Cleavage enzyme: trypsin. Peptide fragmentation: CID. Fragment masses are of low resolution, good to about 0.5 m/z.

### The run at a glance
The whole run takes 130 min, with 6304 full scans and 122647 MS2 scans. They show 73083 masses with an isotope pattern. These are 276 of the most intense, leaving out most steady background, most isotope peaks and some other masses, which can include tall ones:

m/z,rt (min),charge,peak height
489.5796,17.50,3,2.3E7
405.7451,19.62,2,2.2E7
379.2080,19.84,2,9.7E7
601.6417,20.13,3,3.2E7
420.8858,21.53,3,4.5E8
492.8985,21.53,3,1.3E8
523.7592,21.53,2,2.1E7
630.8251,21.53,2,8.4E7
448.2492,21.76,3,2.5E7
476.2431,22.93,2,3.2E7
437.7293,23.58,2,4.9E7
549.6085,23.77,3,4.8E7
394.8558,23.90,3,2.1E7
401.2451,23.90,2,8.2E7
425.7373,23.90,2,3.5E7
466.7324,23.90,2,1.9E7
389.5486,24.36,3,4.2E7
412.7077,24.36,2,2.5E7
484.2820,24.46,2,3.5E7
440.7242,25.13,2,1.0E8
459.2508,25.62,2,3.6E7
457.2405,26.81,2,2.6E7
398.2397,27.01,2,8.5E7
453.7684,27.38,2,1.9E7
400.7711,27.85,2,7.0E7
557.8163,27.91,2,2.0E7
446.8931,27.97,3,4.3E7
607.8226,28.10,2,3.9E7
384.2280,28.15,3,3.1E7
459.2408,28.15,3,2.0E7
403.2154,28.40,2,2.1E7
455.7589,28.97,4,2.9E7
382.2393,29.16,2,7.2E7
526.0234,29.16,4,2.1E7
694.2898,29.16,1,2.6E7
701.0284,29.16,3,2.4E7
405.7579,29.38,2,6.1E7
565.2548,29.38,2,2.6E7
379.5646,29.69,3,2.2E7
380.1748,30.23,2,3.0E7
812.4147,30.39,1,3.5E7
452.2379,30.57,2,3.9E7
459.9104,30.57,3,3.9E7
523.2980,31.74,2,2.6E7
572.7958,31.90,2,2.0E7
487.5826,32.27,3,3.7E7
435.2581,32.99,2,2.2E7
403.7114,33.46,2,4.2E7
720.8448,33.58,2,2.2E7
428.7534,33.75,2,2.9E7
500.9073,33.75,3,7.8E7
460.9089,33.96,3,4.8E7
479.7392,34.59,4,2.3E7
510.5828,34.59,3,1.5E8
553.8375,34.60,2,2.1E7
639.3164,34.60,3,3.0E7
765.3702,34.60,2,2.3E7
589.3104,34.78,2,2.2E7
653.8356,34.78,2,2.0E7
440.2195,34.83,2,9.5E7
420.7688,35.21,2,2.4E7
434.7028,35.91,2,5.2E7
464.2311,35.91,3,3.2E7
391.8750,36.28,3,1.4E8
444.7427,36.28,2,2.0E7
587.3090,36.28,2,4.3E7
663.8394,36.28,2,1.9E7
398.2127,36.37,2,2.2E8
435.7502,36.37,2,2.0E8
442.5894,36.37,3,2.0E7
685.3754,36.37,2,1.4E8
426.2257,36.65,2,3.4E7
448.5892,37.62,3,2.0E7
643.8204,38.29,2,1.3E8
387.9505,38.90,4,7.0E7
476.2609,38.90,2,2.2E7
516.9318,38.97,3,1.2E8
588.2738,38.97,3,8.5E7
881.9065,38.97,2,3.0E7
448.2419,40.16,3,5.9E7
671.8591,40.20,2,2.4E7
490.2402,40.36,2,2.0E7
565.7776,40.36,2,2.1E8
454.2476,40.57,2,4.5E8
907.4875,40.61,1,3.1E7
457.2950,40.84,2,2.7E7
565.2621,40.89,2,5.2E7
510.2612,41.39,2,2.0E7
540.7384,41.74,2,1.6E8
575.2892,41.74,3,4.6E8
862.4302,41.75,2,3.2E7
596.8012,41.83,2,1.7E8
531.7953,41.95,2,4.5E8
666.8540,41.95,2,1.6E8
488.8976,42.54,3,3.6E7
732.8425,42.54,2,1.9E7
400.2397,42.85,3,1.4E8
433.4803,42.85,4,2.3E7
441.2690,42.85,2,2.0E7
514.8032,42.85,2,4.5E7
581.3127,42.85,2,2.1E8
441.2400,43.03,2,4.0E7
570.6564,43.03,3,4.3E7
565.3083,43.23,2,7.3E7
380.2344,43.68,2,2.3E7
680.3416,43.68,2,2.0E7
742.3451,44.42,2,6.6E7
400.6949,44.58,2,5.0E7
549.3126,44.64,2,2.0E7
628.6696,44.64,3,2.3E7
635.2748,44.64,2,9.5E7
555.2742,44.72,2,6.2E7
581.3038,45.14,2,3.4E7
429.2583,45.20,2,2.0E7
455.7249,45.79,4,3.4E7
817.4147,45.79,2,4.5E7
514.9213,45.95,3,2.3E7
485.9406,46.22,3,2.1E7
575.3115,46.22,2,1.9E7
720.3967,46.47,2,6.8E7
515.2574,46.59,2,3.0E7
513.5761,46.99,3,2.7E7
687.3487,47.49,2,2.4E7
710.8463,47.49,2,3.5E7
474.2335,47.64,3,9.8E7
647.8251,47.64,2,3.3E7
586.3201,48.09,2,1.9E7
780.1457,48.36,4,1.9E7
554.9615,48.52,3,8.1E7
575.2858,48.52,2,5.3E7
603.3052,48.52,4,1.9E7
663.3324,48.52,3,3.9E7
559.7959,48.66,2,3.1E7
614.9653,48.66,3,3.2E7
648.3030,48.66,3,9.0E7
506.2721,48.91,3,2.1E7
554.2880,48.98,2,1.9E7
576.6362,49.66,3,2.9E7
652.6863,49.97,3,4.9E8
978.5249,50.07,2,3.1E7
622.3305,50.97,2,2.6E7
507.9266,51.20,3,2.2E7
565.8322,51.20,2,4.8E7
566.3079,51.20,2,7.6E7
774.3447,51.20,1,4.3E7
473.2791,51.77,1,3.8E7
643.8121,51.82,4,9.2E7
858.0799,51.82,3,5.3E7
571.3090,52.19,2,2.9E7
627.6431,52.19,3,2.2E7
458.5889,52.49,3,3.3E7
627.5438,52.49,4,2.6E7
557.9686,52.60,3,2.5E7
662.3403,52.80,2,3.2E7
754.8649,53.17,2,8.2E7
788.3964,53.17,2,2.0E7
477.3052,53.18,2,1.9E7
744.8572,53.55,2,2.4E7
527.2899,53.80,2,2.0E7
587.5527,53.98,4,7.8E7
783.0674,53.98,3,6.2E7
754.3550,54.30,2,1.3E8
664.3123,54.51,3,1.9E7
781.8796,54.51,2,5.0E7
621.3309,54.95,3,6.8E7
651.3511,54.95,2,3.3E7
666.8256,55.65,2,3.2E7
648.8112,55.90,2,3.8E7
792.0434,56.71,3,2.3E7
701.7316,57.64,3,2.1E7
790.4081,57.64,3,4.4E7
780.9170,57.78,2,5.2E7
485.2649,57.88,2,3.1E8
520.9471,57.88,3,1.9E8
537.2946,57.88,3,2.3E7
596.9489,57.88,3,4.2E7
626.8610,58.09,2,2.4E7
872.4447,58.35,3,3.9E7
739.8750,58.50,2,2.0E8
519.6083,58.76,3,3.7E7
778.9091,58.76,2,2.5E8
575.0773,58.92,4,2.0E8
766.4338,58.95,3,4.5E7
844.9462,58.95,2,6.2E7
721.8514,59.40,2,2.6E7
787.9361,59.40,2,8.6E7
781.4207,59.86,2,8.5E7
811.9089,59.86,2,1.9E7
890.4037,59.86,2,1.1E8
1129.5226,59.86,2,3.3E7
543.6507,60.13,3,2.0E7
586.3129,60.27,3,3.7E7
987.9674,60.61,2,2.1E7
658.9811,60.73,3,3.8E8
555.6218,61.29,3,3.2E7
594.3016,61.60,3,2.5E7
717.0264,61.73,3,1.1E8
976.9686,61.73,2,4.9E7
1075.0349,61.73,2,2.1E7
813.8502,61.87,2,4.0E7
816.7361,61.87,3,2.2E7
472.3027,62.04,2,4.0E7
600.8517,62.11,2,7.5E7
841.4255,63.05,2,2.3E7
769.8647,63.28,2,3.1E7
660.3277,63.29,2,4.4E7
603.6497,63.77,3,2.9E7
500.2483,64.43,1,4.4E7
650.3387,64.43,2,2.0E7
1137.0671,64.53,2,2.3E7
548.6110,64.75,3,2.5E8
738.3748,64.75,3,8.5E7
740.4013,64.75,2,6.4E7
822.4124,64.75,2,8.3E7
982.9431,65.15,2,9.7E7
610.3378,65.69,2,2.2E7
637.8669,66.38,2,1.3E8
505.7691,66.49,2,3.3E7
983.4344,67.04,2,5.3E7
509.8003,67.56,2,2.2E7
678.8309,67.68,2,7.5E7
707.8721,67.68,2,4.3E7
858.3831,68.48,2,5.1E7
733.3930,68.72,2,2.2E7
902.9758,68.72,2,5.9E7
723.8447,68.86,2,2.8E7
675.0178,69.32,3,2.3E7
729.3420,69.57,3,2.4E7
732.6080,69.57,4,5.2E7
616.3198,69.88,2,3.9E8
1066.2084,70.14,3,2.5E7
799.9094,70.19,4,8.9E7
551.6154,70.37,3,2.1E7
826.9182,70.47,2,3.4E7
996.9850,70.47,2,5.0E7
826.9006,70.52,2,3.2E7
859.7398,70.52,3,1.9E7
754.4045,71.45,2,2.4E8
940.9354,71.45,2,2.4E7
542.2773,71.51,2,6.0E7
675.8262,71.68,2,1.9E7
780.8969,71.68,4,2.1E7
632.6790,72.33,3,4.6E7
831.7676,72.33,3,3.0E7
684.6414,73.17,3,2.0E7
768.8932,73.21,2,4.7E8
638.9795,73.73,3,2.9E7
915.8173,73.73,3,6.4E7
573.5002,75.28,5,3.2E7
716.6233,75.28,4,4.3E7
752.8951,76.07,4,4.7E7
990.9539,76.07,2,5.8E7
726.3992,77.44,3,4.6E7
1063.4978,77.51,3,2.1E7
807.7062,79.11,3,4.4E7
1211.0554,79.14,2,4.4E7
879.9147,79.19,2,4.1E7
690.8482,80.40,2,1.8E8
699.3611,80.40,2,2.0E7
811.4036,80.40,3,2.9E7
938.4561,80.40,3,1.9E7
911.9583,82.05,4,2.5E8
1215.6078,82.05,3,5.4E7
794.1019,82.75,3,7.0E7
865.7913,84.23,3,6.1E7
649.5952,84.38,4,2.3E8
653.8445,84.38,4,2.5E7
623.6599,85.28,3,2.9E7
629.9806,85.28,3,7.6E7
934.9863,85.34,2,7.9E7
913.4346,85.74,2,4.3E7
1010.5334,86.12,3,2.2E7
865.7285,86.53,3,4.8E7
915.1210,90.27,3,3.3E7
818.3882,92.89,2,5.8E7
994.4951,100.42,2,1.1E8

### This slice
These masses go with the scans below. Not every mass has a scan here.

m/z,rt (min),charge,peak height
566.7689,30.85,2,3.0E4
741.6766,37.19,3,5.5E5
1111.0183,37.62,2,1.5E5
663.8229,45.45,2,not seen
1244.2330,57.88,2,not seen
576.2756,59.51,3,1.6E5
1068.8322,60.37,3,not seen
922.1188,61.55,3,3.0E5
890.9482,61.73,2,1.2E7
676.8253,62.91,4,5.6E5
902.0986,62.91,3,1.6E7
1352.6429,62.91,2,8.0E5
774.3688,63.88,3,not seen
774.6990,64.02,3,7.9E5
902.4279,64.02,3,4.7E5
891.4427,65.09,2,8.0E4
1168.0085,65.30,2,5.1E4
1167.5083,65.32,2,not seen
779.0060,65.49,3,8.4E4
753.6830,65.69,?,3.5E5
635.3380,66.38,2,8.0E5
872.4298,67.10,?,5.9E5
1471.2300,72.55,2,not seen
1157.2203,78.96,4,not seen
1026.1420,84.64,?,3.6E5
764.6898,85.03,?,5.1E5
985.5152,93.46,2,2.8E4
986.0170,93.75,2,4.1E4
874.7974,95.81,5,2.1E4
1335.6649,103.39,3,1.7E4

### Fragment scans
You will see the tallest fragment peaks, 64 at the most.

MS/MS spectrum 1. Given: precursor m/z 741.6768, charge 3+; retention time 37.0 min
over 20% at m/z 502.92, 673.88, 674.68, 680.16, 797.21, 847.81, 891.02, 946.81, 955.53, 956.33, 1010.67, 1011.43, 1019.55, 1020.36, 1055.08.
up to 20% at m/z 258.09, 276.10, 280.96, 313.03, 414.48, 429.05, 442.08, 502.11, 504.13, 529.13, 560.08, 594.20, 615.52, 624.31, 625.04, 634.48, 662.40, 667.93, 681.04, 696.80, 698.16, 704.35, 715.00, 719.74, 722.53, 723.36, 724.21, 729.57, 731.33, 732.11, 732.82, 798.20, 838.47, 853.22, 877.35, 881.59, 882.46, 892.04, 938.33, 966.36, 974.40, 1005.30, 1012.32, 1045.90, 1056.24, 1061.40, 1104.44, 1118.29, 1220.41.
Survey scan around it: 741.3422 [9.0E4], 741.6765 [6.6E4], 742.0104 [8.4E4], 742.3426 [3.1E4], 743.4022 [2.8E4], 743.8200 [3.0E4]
Identified fragments:
m/z 680.16: y(17) 3+
m/z 673.88: y(11) 2+
m/z 891.02: y(15) 2+
m/z 1019.55: y(17) 2+
m/z 955.53: y(16) 2+
m/z 847.81: y(14) 2+
m/z 1010.67: y(17)-H2O 2+
m/z 1055.08: y(18) 2+
m/z 797.21: y(13) 2+
m/z 560.08: y(9) 2+
m/z 624.31: y(10) 2+
m/z 974.40: b(17) 2+
m/z 529.13: b(5)
m/z 667.93: b(12) 2+
m/z 731.33: y(12) 2+
m/z 276.10: y(2)
m/z 838.47: y(14)-H2O 2+
m/z 313.03: b(3)
m/z 442.08: b(4)
m/z 258.09: y(2)-H2O
m/z 1104.44: b(10)
Match: LAQESTMDVEN(deam)DKQQLDEK via the M+1 peak
Confidence in the match: 0.90

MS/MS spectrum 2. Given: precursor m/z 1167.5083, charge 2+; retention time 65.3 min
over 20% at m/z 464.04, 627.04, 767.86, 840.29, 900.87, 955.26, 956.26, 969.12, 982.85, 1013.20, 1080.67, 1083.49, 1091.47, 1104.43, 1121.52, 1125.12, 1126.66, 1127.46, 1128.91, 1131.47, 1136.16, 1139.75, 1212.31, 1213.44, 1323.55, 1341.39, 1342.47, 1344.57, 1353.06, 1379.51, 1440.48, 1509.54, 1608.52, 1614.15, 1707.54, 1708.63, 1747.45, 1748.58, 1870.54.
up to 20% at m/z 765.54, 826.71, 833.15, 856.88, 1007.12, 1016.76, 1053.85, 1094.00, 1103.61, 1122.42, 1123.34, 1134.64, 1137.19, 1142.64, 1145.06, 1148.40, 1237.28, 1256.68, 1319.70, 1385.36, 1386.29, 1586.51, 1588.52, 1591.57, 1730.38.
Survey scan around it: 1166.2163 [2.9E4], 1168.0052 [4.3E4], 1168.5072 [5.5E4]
Identified fragments:
m/z 1341.39: y(10)
m/z 627.04: y(4)
m/z 1707.54: b(15)
m/z 1083.49: y(8)
m/z 1342.47: y(10) isotope
m/z 1212.31: y(9)
m/z 955.26: y(7)
m/z 1104.43: b(10)-H2O
m/z 1213.44: y(9) isotope
m/z 1708.63: b(15) isotope
m/z 840.29: y(6)
m/z 1747.45: y(13)
m/z 956.26: y(7) isotope
m/z 1440.48: y(11)
m/z 464.04: y(3)
m/z 1379.51: b(12)
m/z 1608.52: b(14)
m/z 1870.54: b(16)
m/z 1591.57: b(14)-NH3
m/z 1016.76: y(16) 2+
Match: TSLADVC(cam)FVEEQN(deam)NVYC(cam)ER
Confidence in the match: 0.80
Other possibilities: TSLADVC(cam)FVEEQNN(deam)VYC(cam)ER [0.15]

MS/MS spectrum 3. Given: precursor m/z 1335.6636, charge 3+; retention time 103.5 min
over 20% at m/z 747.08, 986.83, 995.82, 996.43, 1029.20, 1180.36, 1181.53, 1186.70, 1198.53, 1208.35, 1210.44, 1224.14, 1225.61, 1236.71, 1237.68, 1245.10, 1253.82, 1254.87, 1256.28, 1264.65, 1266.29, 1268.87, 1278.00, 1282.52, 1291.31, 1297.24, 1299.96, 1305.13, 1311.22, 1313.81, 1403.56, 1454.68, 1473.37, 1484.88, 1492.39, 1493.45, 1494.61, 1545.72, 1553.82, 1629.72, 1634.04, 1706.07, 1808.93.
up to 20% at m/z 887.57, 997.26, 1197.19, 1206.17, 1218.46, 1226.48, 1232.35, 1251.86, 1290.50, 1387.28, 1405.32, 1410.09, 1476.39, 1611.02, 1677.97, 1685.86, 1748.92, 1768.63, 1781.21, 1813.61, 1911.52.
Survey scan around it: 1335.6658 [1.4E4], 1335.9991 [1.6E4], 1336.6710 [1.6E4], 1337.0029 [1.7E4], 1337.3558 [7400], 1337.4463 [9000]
Identified fragments:
m/z 1253.82: y(21) 2+
m/z 1553.82: b(29) 2+
m/z 1305.13: b(24) 2+
m/z 747.08: y(13) 2+
m/z 1210.44: y(10)
m/z 1634.04: b(30) 2+
m/z 1781.21: b(32) 2+ or y(32) 2+
Match: LESLTDASSPVSVLVWTTQPWTIPANQAIC(cam)YMPEAK via the M+1 peak
Confidence in the match: 0.20
Other possibilities: LESLTDASSPVSVLVWTTQPWTIPAN(deam)QAIC(cam)YMPEAK [0.10]

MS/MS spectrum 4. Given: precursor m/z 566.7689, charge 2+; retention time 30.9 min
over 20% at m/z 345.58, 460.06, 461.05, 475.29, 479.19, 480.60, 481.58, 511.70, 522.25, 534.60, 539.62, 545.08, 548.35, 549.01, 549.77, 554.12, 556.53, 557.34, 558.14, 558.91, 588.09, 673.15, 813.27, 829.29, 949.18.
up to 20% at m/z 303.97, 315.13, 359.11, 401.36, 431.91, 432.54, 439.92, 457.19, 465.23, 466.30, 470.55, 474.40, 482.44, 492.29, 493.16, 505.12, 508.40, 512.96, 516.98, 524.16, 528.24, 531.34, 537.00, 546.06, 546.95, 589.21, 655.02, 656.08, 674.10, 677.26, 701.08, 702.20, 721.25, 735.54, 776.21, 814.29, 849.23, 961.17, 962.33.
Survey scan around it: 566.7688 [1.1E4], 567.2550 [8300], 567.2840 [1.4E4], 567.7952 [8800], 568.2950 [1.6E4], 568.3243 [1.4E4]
Identified fragments:
m/z 460.06: y(4)
m/z 673.15: b(6)
m/z 557.34: p-H2O 2+
m/z 480.60: y(8) 2+
m/z 461.05: y(4) isotope
m/z 545.08: b(5)
m/z 588.09: y(5)
m/z 829.29: y(7)
m/z 546.06: b(5) isotope
m/z 431.91: b(4)
m/z 674.10: b(6) isotope
m/z 303.97: b(3)
Match: DGMQLQPSEK
Confidence in the match: 0.99

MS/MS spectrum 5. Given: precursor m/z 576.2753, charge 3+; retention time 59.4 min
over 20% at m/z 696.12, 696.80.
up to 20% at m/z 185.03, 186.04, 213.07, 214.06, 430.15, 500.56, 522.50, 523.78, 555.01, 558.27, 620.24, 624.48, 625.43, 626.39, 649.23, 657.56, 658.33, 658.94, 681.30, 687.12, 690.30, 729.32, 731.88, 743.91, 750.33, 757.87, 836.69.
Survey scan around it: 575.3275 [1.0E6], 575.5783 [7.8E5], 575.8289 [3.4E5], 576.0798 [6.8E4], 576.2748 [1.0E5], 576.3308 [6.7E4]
Identified fragments:
m/z 690.30: y(12)-H2O 2+
m/z 681.30: b(6)
m/z 558.27: y(5)
m/z 430.15: y(4)
m/z 523.78: y(9) 2+
Match: LTDFGFSC(cam)QLQPGEK
Confidence in the match: 0.90

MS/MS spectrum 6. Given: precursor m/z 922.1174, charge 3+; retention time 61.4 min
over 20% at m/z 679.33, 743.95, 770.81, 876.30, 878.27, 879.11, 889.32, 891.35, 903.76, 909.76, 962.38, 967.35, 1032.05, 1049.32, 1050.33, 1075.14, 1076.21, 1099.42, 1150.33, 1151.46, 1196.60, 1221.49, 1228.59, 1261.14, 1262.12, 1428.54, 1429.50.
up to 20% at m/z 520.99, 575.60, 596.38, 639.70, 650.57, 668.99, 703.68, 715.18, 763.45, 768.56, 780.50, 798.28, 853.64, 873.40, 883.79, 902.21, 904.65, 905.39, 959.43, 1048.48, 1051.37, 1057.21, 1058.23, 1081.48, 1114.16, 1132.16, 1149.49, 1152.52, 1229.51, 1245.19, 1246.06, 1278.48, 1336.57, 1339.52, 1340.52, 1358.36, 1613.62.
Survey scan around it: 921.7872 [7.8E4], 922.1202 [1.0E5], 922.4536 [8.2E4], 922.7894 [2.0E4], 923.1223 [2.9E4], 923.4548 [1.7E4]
Identified fragments:
m/z 1428.54: b(12)
m/z 1429.50: b(12) isotope
m/z 1228.59: b(10)
m/z 679.33: b(11) 2+
m/z 1099.42: b(9)
m/z 1339.52: b(11)-H2O
m/z 668.99: y(13) 2+
m/z 1336.57: y(13)
m/z 715.18: b(12) 2+
m/z 1229.51: b(10) isotope
m/z 1081.48: b(9)-H2O
m/z 1613.62: b(15)
Match: ELEEISERLEEAGGATSAQVEM(ox)NKK
Confidence in the match: 0.99

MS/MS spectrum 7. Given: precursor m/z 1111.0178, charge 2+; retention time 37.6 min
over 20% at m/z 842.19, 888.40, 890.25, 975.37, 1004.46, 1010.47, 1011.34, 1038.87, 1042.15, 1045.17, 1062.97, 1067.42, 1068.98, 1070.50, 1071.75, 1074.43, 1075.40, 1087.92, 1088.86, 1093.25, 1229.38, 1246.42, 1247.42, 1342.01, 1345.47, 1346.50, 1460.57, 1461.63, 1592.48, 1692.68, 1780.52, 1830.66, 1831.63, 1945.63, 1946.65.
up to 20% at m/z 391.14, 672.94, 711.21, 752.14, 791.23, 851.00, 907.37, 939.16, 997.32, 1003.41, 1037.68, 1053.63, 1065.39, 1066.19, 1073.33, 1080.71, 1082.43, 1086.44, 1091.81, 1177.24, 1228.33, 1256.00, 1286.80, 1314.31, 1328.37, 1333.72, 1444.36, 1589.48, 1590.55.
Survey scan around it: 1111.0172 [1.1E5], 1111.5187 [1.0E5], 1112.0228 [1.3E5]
Identified fragments:
m/z 1345.47: y(11)
m/z 888.40: y(7)
m/z 1945.63: b(17)
m/z 1460.57: y(12)
m/z 1246.42: y(10)
m/z 1946.65: b(17) isotope
m/z 1346.50: y(11) isotope
m/z 975.37: b(9)
m/z 1692.68: y(14)
m/z 1247.42: y(10) isotope
m/z 1229.38: y(10)-NH3
m/z 1830.66: b(16)
m/z 890.25: y(15) 2+
m/z 1831.63: b(16) isotope
m/z 1086.44: b(10)-H2O
m/z 1003.41: y(8)
m/z 1589.48: b(14)
m/z 1590.55: b(14) isotope
m/z 391.14: y(3)
Match: LAQESTMDVENDKQQLDEK
Confidence in the match: 0.99

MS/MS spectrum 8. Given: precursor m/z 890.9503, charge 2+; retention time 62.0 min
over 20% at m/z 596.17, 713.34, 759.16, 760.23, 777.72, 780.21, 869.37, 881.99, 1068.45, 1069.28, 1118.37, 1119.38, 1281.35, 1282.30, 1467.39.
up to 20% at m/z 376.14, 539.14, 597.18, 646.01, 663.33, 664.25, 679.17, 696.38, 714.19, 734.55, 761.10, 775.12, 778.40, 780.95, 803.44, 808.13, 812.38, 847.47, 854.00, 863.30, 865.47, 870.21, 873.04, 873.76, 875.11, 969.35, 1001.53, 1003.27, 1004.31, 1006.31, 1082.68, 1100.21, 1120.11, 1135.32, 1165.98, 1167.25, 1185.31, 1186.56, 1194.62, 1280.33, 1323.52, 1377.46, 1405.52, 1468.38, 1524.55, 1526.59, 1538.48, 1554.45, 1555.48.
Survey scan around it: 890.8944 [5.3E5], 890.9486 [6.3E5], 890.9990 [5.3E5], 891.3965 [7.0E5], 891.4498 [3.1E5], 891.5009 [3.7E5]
Identified fragments:
m/z 780.21: y(6)
m/z 1118.37: y(9)-NH3
m/z 1119.38: y(9)-NH3 isotope
m/z 881.99: p-H2O 2+
m/z 1524.55: y(12)
m/z 1001.53: b(8)
m/z 1377.46: y(11)
m/z 775.12: b(6)
m/z 679.17: y(5)
m/z 376.14: a(3)
m/z 1006.31: y(8)
m/z 1185.31: b(10)-H2O
m/z 1135.32: y(9)
Match: KQFLEELLTTQC(cam)DR
Confidence in the match: 0.99

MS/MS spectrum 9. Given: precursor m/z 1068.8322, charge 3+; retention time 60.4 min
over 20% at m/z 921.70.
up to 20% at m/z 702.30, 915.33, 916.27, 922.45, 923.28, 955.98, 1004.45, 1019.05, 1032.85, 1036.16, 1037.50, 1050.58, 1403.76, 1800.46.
Identified fragments:
m/z 1050.58: y(18) 2+
Match: T(ph)MDAGC(cam)KPYMAPERINPELNQKGYNVK
Confidence in the match: 0.30
Other possibilities: TMDAGC(cam)KPY(ph)MAPERINPELNQKGYNVK [0.10]

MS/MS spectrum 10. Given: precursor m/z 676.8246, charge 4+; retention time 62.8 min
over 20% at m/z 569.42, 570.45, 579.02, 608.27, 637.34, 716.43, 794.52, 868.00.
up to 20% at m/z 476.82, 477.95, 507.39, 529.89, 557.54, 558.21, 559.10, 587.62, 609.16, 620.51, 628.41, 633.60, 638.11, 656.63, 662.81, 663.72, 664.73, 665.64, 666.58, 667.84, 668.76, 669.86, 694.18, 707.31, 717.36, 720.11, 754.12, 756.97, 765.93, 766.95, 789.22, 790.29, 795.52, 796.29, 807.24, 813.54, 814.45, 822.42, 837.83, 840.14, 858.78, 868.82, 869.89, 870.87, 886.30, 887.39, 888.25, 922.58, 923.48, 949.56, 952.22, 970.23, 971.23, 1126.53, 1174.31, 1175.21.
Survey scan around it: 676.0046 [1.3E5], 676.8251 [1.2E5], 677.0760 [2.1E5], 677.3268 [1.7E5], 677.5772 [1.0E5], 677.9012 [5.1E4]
Identified fragments:
m/z 794.52: y(15) 2+
m/z 716.43: y(13) 2+
m/z 868.00: y(16) 2+
m/z 507.39: y(9) 2+
m/z 765.93: y(14) 2+
m/z 633.60: y(17) 3+
m/z 970.23: b(8)
m/z 922.58: b(17)-H2O 2+
m/z 720.11: b(6)
m/z 949.56: y(17) 2+
m/z 1174.31: b(10)
m/z 807.24: b(7)
m/z 789.22: b(7)-H2O
m/z 971.23: b(8) isotope
m/z 1175.21: b(10) isotope
Match: STEEC(cam)LSYFGVSETTGLTPDQVKR
Confidence in the match: 0.90

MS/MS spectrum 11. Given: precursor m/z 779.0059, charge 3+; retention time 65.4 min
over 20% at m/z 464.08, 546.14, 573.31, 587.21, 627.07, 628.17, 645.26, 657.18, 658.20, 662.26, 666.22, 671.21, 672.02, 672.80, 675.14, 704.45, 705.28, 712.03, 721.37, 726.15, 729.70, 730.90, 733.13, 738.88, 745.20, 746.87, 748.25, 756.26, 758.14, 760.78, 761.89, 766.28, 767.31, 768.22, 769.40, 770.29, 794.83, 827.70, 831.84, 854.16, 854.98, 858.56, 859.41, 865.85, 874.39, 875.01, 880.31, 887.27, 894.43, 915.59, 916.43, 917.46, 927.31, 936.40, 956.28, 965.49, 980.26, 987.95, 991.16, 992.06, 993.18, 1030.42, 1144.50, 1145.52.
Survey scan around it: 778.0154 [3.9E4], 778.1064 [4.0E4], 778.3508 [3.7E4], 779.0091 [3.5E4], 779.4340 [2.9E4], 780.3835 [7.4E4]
Identified fragments:
m/z 627.07: y(4)
m/z 854.16: b(15) 2+
m/z 671.21: y(10) 2+
m/z 874.39: y(13) 2+
m/z 464.08: y(3)
m/z 628.17: y(4) isotope
m/z 587.21: b(6)
m/z 936.40: b(16) 2+
m/z 894.43: b(8)
m/z 726.15: y(5)
m/z 748.25: b(13) 2+
Match: TSLADVC(cam)FVEEQN(deam)NVYC(cam)ER via the M+1 peak
Confidence in the match: 0.25
Other possibilities: TSLADVC(cam)FVEEQNN(deam)VYC(cam)ER via the M+1 peak [0.15]; TSLADVC(cam)FVEEQN(deam)N(deam)VYC(cam)ER [0.10]

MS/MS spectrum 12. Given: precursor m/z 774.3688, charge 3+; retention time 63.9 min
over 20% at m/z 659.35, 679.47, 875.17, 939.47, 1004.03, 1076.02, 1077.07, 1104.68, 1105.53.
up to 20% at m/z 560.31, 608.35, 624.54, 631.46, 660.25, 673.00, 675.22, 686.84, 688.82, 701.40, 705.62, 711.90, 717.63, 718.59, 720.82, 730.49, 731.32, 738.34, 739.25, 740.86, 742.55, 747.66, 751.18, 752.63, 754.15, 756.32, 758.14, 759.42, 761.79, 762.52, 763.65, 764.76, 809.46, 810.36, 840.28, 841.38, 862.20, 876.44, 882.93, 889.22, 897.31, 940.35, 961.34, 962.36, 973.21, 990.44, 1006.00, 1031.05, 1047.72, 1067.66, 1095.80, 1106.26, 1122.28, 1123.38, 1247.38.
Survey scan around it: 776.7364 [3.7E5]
Identified fragments:
m/z 1104.68: y(19) 2+
m/z 1076.02: y(18) 2+
m/z 939.47: y(15) 2+
m/z 875.17: y(14) 2+
m/z 1004.03: y(16) 2+
m/z 809.46: y(13) 2+
m/z 1047.72: y(17) 2+
m/z 717.63: y(18) 3+ or y(6)
m/z 961.34: b(9)
m/z 624.54: y(10) 2+
m/z 962.36: b(9) isotope
Match: IGGSEEMAWLQIC(cam)EPTEKDK
Confidence in the match: 0.99

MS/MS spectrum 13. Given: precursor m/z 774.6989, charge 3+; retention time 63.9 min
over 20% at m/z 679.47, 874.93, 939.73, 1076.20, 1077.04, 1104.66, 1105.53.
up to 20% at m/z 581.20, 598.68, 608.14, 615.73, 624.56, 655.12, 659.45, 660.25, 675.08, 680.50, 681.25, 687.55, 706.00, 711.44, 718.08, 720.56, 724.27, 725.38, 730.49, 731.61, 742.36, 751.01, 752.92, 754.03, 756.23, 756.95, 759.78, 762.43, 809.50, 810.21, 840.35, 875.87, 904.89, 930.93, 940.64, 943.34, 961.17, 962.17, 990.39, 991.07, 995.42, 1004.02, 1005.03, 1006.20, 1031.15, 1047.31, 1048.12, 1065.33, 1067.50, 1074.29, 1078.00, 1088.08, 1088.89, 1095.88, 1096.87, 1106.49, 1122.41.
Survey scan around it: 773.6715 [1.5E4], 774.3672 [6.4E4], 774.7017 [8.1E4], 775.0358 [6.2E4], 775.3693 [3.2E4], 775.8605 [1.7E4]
Identified fragments:
m/z 1104.66: y(19) 2+
m/z 1076.20: y(18) 2+
m/z 939.73: y(15) 2+
m/z 874.93: y(14) 2+
m/z 1004.02: y(16) 2+
m/z 809.50: y(13) 2+
Match: IGGSEEMAWLQIC(cam)EPTEKDK via the M+1 peak
Confidence in the match: 0.90

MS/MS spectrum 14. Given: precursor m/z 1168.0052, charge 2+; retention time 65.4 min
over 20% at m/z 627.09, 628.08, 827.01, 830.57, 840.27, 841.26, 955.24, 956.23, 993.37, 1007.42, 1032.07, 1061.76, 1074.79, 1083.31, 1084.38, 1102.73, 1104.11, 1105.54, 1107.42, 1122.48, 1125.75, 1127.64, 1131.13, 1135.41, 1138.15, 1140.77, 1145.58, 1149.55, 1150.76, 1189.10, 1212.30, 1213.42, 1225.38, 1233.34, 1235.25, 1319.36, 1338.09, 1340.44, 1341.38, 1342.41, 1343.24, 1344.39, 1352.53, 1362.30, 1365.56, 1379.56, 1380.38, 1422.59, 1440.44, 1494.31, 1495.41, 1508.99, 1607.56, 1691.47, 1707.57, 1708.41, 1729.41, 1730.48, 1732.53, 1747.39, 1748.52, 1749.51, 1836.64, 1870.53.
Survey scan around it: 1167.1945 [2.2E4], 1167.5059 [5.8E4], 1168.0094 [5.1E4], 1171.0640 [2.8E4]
Identified fragments:
m/z 955.24: y(7)
m/z 1707.57: b(15)
m/z 1341.38: y(10)
m/z 1083.31: y(8)
m/z 627.09: y(4)
m/z 1342.41: y(10) isotope
m/z 1212.30: y(9)
m/z 840.27: y(6)
m/z 1870.53: b(16)
m/z 1747.39: y(13)
m/z 1122.48: b(10)
m/z 956.23: y(7) isotope
m/z 1084.38: y(8) isotope
m/z 1379.56: b(12)
m/z 1380.38: b(12) isotope
m/z 1440.44: y(11)
m/z 1708.41: b(15) isotope
m/z 993.37: b(9)
Match: TSLADVC(cam)FVEEQN(deam)NVYC(cam)ER via the M+1 peak
Confidence in the match: 0.75

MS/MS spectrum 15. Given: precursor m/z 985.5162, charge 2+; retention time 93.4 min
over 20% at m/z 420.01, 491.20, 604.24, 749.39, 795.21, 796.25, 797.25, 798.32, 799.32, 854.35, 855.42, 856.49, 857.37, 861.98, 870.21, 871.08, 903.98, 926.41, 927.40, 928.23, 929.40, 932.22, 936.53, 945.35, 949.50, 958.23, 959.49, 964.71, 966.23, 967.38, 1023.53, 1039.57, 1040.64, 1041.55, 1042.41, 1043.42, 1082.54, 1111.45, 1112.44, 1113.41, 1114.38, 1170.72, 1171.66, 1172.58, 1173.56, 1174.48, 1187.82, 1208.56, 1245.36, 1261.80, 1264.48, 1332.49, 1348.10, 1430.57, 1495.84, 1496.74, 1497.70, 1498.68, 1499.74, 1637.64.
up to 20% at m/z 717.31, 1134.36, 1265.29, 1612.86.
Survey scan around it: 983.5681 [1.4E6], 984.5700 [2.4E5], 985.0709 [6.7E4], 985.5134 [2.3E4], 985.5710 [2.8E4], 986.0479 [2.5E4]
Identified fragments:
m/z 854.35: b(7)
m/z 1332.49: y(13)
m/z 491.20: y(5)
m/z 1637.64: b(15)
m/z 420.01: y(4)
m/z 604.24: y(6)
m/z 717.31: y(7)
Match: FTFELSESLQAILASSAR
Confidence in the match: 0.85

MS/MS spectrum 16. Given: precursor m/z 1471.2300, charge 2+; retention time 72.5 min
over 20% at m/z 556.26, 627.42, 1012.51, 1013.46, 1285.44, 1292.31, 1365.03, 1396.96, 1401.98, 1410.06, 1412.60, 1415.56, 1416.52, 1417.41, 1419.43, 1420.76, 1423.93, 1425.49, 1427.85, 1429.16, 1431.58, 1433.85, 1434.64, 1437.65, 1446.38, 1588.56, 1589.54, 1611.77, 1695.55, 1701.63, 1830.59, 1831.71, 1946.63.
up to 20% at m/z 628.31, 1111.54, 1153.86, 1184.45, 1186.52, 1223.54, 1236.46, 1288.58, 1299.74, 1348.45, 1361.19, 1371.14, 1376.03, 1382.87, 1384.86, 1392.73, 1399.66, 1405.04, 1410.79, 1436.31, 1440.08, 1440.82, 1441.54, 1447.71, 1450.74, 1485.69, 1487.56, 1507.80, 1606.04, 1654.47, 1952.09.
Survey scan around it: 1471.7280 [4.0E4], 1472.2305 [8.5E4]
Identified fragments:
m/z 1012.51: y(10)
m/z 1437.65: b(12)-NH3
m/z 1285.44: y(13)
m/z 1588.56: y(16)
m/z 1416.52: y(14)
m/z 1830.59: y(18)
m/z 1365.03: y(25) 2+
m/z 627.42: y(6)
m/z 1013.46: y(10) isotope
m/z 556.26: y(5)
m/z 1831.71: y(18) isotope
m/z 1589.54: y(16) isotope
m/z 1701.63: y(17)
m/z 628.31: y(6) isotope
m/z 1111.54: b(9)
m/z 1487.56: y(15)
m/z 1184.45: y(12)
m/z 1223.54: b(10)-NH3
Match: IVEYLQSYDEITAMTGDGVNDAPALKK
Confidence in the match: 0.90

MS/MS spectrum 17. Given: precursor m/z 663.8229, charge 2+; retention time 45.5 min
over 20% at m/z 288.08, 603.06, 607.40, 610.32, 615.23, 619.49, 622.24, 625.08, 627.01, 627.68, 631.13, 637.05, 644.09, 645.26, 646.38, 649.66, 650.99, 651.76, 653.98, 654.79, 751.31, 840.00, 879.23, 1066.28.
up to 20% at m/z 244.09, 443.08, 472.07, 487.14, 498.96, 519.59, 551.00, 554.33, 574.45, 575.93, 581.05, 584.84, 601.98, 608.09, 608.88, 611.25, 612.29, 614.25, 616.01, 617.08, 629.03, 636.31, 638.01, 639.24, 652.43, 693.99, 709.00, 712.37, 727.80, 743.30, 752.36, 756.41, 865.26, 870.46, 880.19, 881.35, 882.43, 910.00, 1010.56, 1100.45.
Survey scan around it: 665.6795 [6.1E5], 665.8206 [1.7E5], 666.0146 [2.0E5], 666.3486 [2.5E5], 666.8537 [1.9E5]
Identified fragments:
m/z 654.79: p-H2O 2+
m/z 751.31: y(7)
m/z 879.23: y(8) or b(9)-H2O
m/z 840.00: b(8)
m/z 575.93: b(6)
m/z 584.84: y(11) 2+
m/z 752.36: y(7) isotope
m/z 487.14: y(5)
Match: ASCDAQTYGIGLK
Confidence in the match: 0.25

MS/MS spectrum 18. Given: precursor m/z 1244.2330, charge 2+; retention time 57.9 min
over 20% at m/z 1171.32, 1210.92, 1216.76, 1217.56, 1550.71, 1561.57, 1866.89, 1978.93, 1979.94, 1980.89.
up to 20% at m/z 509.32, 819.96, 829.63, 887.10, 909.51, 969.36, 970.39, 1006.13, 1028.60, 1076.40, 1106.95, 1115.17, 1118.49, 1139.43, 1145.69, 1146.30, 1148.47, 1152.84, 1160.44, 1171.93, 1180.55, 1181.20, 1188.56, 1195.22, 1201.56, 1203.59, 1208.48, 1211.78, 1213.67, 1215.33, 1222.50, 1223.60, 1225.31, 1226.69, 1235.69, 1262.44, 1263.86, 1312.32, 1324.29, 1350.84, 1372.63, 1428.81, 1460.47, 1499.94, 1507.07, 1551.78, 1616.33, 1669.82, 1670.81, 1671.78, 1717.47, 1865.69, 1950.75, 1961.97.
Identified fragments:
m/z 1978.93: b(19)
m/z 1550.71: y(14)
m/z 509.32: y(4)
m/z 909.51: a(9)
m/z 1865.69: b(18)
m/z 1028.60: y(9)
m/z 1961.97: b(19)-NH3
m/z 1106.95: b(21) 2+
m/z 1551.78: y(14) isotope
m/z 1669.82: b(16)
m/z 1213.67: b(12)-NH3
m/z 1670.81: b(16) isotope
Match: RPIPISTTAPPVQTPLPVIPHQK
Confidence in the match: 0.35
Other possibilities: RPIPISTTAPPIQSPLPVIPHQK [0.25]

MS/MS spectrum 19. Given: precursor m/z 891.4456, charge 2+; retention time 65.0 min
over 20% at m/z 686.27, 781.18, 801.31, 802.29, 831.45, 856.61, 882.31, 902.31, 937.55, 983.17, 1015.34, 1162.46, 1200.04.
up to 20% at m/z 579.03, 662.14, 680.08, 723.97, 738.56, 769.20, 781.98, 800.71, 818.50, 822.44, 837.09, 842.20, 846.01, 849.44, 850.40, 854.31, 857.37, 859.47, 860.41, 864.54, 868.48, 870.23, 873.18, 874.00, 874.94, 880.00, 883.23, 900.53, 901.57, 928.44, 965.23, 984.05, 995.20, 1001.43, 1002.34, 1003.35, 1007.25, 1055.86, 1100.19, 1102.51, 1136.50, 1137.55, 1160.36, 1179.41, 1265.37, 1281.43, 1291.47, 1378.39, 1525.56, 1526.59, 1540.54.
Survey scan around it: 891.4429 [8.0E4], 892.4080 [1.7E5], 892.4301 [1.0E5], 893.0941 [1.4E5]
Identified fragments:
m/z 882.31: p-H2O 2+
m/z 781.18: y(6)
m/z 1525.56: y(12)
m/z 1007.25: y(8)
m/z 1526.59: y(12) isotope
m/z 1102.51: b(9)
m/z 1136.50: y(9)
m/z 1265.37: y(10)
m/z 1001.43: b(8)
m/z 870.23: b(7)-H2O
m/z 1137.55: y(9) isotope
m/z 680.08: y(5)
m/z 1378.39: y(11)
m/z 579.03: y(4)
m/z 818.50: y(13)-H2O 2+
m/z 662.14: y(5)-H2O
m/z 1002.34: b(8) isotope
Match: KQFLEELLTTQ(deam)C(cam)DR
Confidence in the match: 0.90

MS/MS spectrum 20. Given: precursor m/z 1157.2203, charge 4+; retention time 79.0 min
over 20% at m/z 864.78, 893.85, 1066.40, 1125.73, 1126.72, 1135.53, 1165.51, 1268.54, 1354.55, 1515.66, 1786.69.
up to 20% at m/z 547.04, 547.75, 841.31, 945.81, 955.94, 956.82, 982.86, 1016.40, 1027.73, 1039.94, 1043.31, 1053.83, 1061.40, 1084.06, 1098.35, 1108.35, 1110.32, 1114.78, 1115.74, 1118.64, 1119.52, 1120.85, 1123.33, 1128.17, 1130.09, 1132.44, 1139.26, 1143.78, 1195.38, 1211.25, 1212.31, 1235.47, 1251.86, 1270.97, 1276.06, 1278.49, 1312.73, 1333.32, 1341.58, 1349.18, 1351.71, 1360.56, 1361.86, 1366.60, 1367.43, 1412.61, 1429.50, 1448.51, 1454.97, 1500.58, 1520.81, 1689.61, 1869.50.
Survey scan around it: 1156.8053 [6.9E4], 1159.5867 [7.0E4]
Identified fragments:
m/z 1132.44: b(10)-NH3
m/z 1351.71: b(12)
m/z 1500.58: b(25) 2+
Match: SLADEPFTC(cam)QDSELLC(cam)NEC(cam)YC(cam)TAFSSQC(cam)SAC(cam)GETVMPGSR via the M+1 peak
Confidence in the match: 0.30

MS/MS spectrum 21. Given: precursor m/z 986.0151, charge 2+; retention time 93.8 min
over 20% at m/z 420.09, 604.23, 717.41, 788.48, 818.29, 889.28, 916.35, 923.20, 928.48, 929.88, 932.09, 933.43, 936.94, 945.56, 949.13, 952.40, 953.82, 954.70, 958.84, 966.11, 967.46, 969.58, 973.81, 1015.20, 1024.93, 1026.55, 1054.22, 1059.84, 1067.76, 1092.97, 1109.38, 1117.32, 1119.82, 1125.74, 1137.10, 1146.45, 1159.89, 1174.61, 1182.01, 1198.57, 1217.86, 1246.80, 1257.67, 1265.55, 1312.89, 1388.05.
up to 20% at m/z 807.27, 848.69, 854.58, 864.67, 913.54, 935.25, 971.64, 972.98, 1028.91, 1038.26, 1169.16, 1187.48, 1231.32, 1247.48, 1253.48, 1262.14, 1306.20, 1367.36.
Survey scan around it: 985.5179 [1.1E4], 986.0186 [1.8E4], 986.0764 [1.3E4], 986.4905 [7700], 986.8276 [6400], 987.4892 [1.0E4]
Identified fragments:
m/z 788.48: y(8)
m/z 916.35: y(9)
m/z 604.23: y(6)
m/z 717.41: y(7)
m/z 923.20: b(8)-H2O
m/z 420.09: y(4)
m/z 1253.48: b(11)
Match: FTFELSESLQAILASSAR via the M+1 peak
Confidence in the match: 0.25

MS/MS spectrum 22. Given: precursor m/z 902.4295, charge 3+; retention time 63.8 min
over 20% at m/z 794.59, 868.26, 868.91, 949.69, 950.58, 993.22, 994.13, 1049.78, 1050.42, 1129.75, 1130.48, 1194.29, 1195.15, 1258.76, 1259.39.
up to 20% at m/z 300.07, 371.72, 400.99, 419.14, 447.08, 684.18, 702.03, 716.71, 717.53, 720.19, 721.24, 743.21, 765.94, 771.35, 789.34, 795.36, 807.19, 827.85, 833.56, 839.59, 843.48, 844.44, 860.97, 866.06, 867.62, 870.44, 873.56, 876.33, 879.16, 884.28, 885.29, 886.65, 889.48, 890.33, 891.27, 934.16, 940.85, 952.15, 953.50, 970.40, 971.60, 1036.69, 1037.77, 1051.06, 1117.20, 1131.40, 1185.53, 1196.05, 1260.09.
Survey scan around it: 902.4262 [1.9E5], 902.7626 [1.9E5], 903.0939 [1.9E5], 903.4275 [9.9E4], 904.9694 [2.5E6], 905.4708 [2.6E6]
Identified fragments:
m/z 993.22: y(18) 2+
m/z 1129.75: y(20) 2+
m/z 949.69: y(17) 2+
m/z 1194.29: y(21) 2+
m/z 1049.78: y(19) 2+
m/z 794.59: y(15) 2+
m/z 868.26: y(16) 2+
m/z 1258.76: y(22) 2+
m/z 716.71: y(13) 2+
m/z 839.59: y(22) 3+
m/z 873.56: y(23) 3+
m/z 720.19: b(6)
m/z 807.19: b(7)
m/z 447.08: b(4)
m/z 765.94: y(14) 2+
m/z 371.72: y(6) 2+
m/z 789.34: b(7)-H2O
m/z 300.07: b(3)-H2O
m/z 843.48: y(7)
m/z 970.40: b(8)
m/z 721.24: b(6) isotope
Match: STEEC(cam)LSYFGVSETTGLTPDQVKR via the M+1 peak
Confidence in the match: 0.70
Other possibilities: STEEC(cam)LSYFGVSETTGLTPDQ(deam)VKR [0.20]

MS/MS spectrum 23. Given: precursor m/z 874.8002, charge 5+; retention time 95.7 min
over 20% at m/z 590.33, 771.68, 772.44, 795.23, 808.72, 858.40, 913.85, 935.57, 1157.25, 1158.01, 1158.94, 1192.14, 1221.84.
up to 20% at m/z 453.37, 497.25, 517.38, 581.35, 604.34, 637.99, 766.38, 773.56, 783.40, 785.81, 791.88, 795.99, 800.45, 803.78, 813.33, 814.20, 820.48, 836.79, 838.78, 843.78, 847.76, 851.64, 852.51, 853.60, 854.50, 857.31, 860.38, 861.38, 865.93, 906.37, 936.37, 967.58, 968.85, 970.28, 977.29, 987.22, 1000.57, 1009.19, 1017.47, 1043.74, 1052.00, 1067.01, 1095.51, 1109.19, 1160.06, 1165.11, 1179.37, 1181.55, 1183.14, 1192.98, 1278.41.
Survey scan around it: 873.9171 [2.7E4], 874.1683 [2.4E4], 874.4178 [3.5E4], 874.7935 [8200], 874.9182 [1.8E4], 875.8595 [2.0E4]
Identified fragments: nothing assigned
Match: not identified

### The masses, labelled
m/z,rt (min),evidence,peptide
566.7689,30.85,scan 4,DGMQLQPSEK
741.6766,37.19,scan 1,LAQESTMDVEN(deam)DKQQLDEK via the M+1 peak
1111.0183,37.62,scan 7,LAQESTMDVENDKQQLDEK
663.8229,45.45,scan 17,ASCDAQTYGIGLK (only a guess)
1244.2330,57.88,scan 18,RPIPISTTAPPVQTPLPVIPHQK (only a guess)
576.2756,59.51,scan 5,LTDFGFSC(cam)QLQPGEK
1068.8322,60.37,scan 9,T(ph)MDAGC(cam)KPYMAPERINPELNQKGYNVK (only a guess)
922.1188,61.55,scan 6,ELEEISERLEEAGGATSAQVEM(ox)NKK
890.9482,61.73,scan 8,KQFLEELLTTQC(cam)DR
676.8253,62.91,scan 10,STEEC(cam)LSYFGVSETTGLTPDQVKR
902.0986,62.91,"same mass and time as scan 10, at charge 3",STEEC(cam)LSYFGVSETTGLTPDQVKR
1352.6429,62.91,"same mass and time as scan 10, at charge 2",STEEC(cam)LSYFGVSETTGLTPDQVKR
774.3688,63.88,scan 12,IGGSEEMAWLQIC(cam)EPTEKDK
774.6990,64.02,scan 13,IGGSEEMAWLQIC(cam)EPTEKDK via the M+1 peak
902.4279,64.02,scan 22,STEEC(cam)LSYFGVSETTGLTPDQVKR via the M+1 peak (modification uncertain)
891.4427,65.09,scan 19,KQFLEELLTTQ(deam)C(cam)DR
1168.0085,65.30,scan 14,TSLADVC(cam)FVEEQN(deam)NVYC(cam)ER via the M+1 peak (uncertain)
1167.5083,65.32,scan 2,TSLADVC(cam)FVEEQN(deam)NVYC(cam)ER (site uncertain)
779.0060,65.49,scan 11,TSLADVC(cam)FVEEQN(deam)NVYC(cam)ER via the M+1 peak (only a guess)
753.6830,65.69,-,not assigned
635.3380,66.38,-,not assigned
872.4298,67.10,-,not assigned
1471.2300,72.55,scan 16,IVEYLQSYDEITAMTGDGVNDAPALKK
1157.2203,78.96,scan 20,SLADEPFTC(cam)QDSELLC(cam)NEC(cam)YC(cam)TAFSSQC(cam)SAC(cam)GETVMPGSR via the M+1 peak (only a guess)
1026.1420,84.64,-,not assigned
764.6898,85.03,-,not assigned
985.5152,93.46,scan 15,FTFELSESLQAILASSAR
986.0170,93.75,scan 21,FTFELSESLQAILASSAR via the M+1 peak (only a guess)
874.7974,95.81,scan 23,not assigned
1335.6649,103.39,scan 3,LESLTDASSPVSVLVWTTQPWTIPANQAIC(cam)YMPEAK via the M+1 peak (only a guess)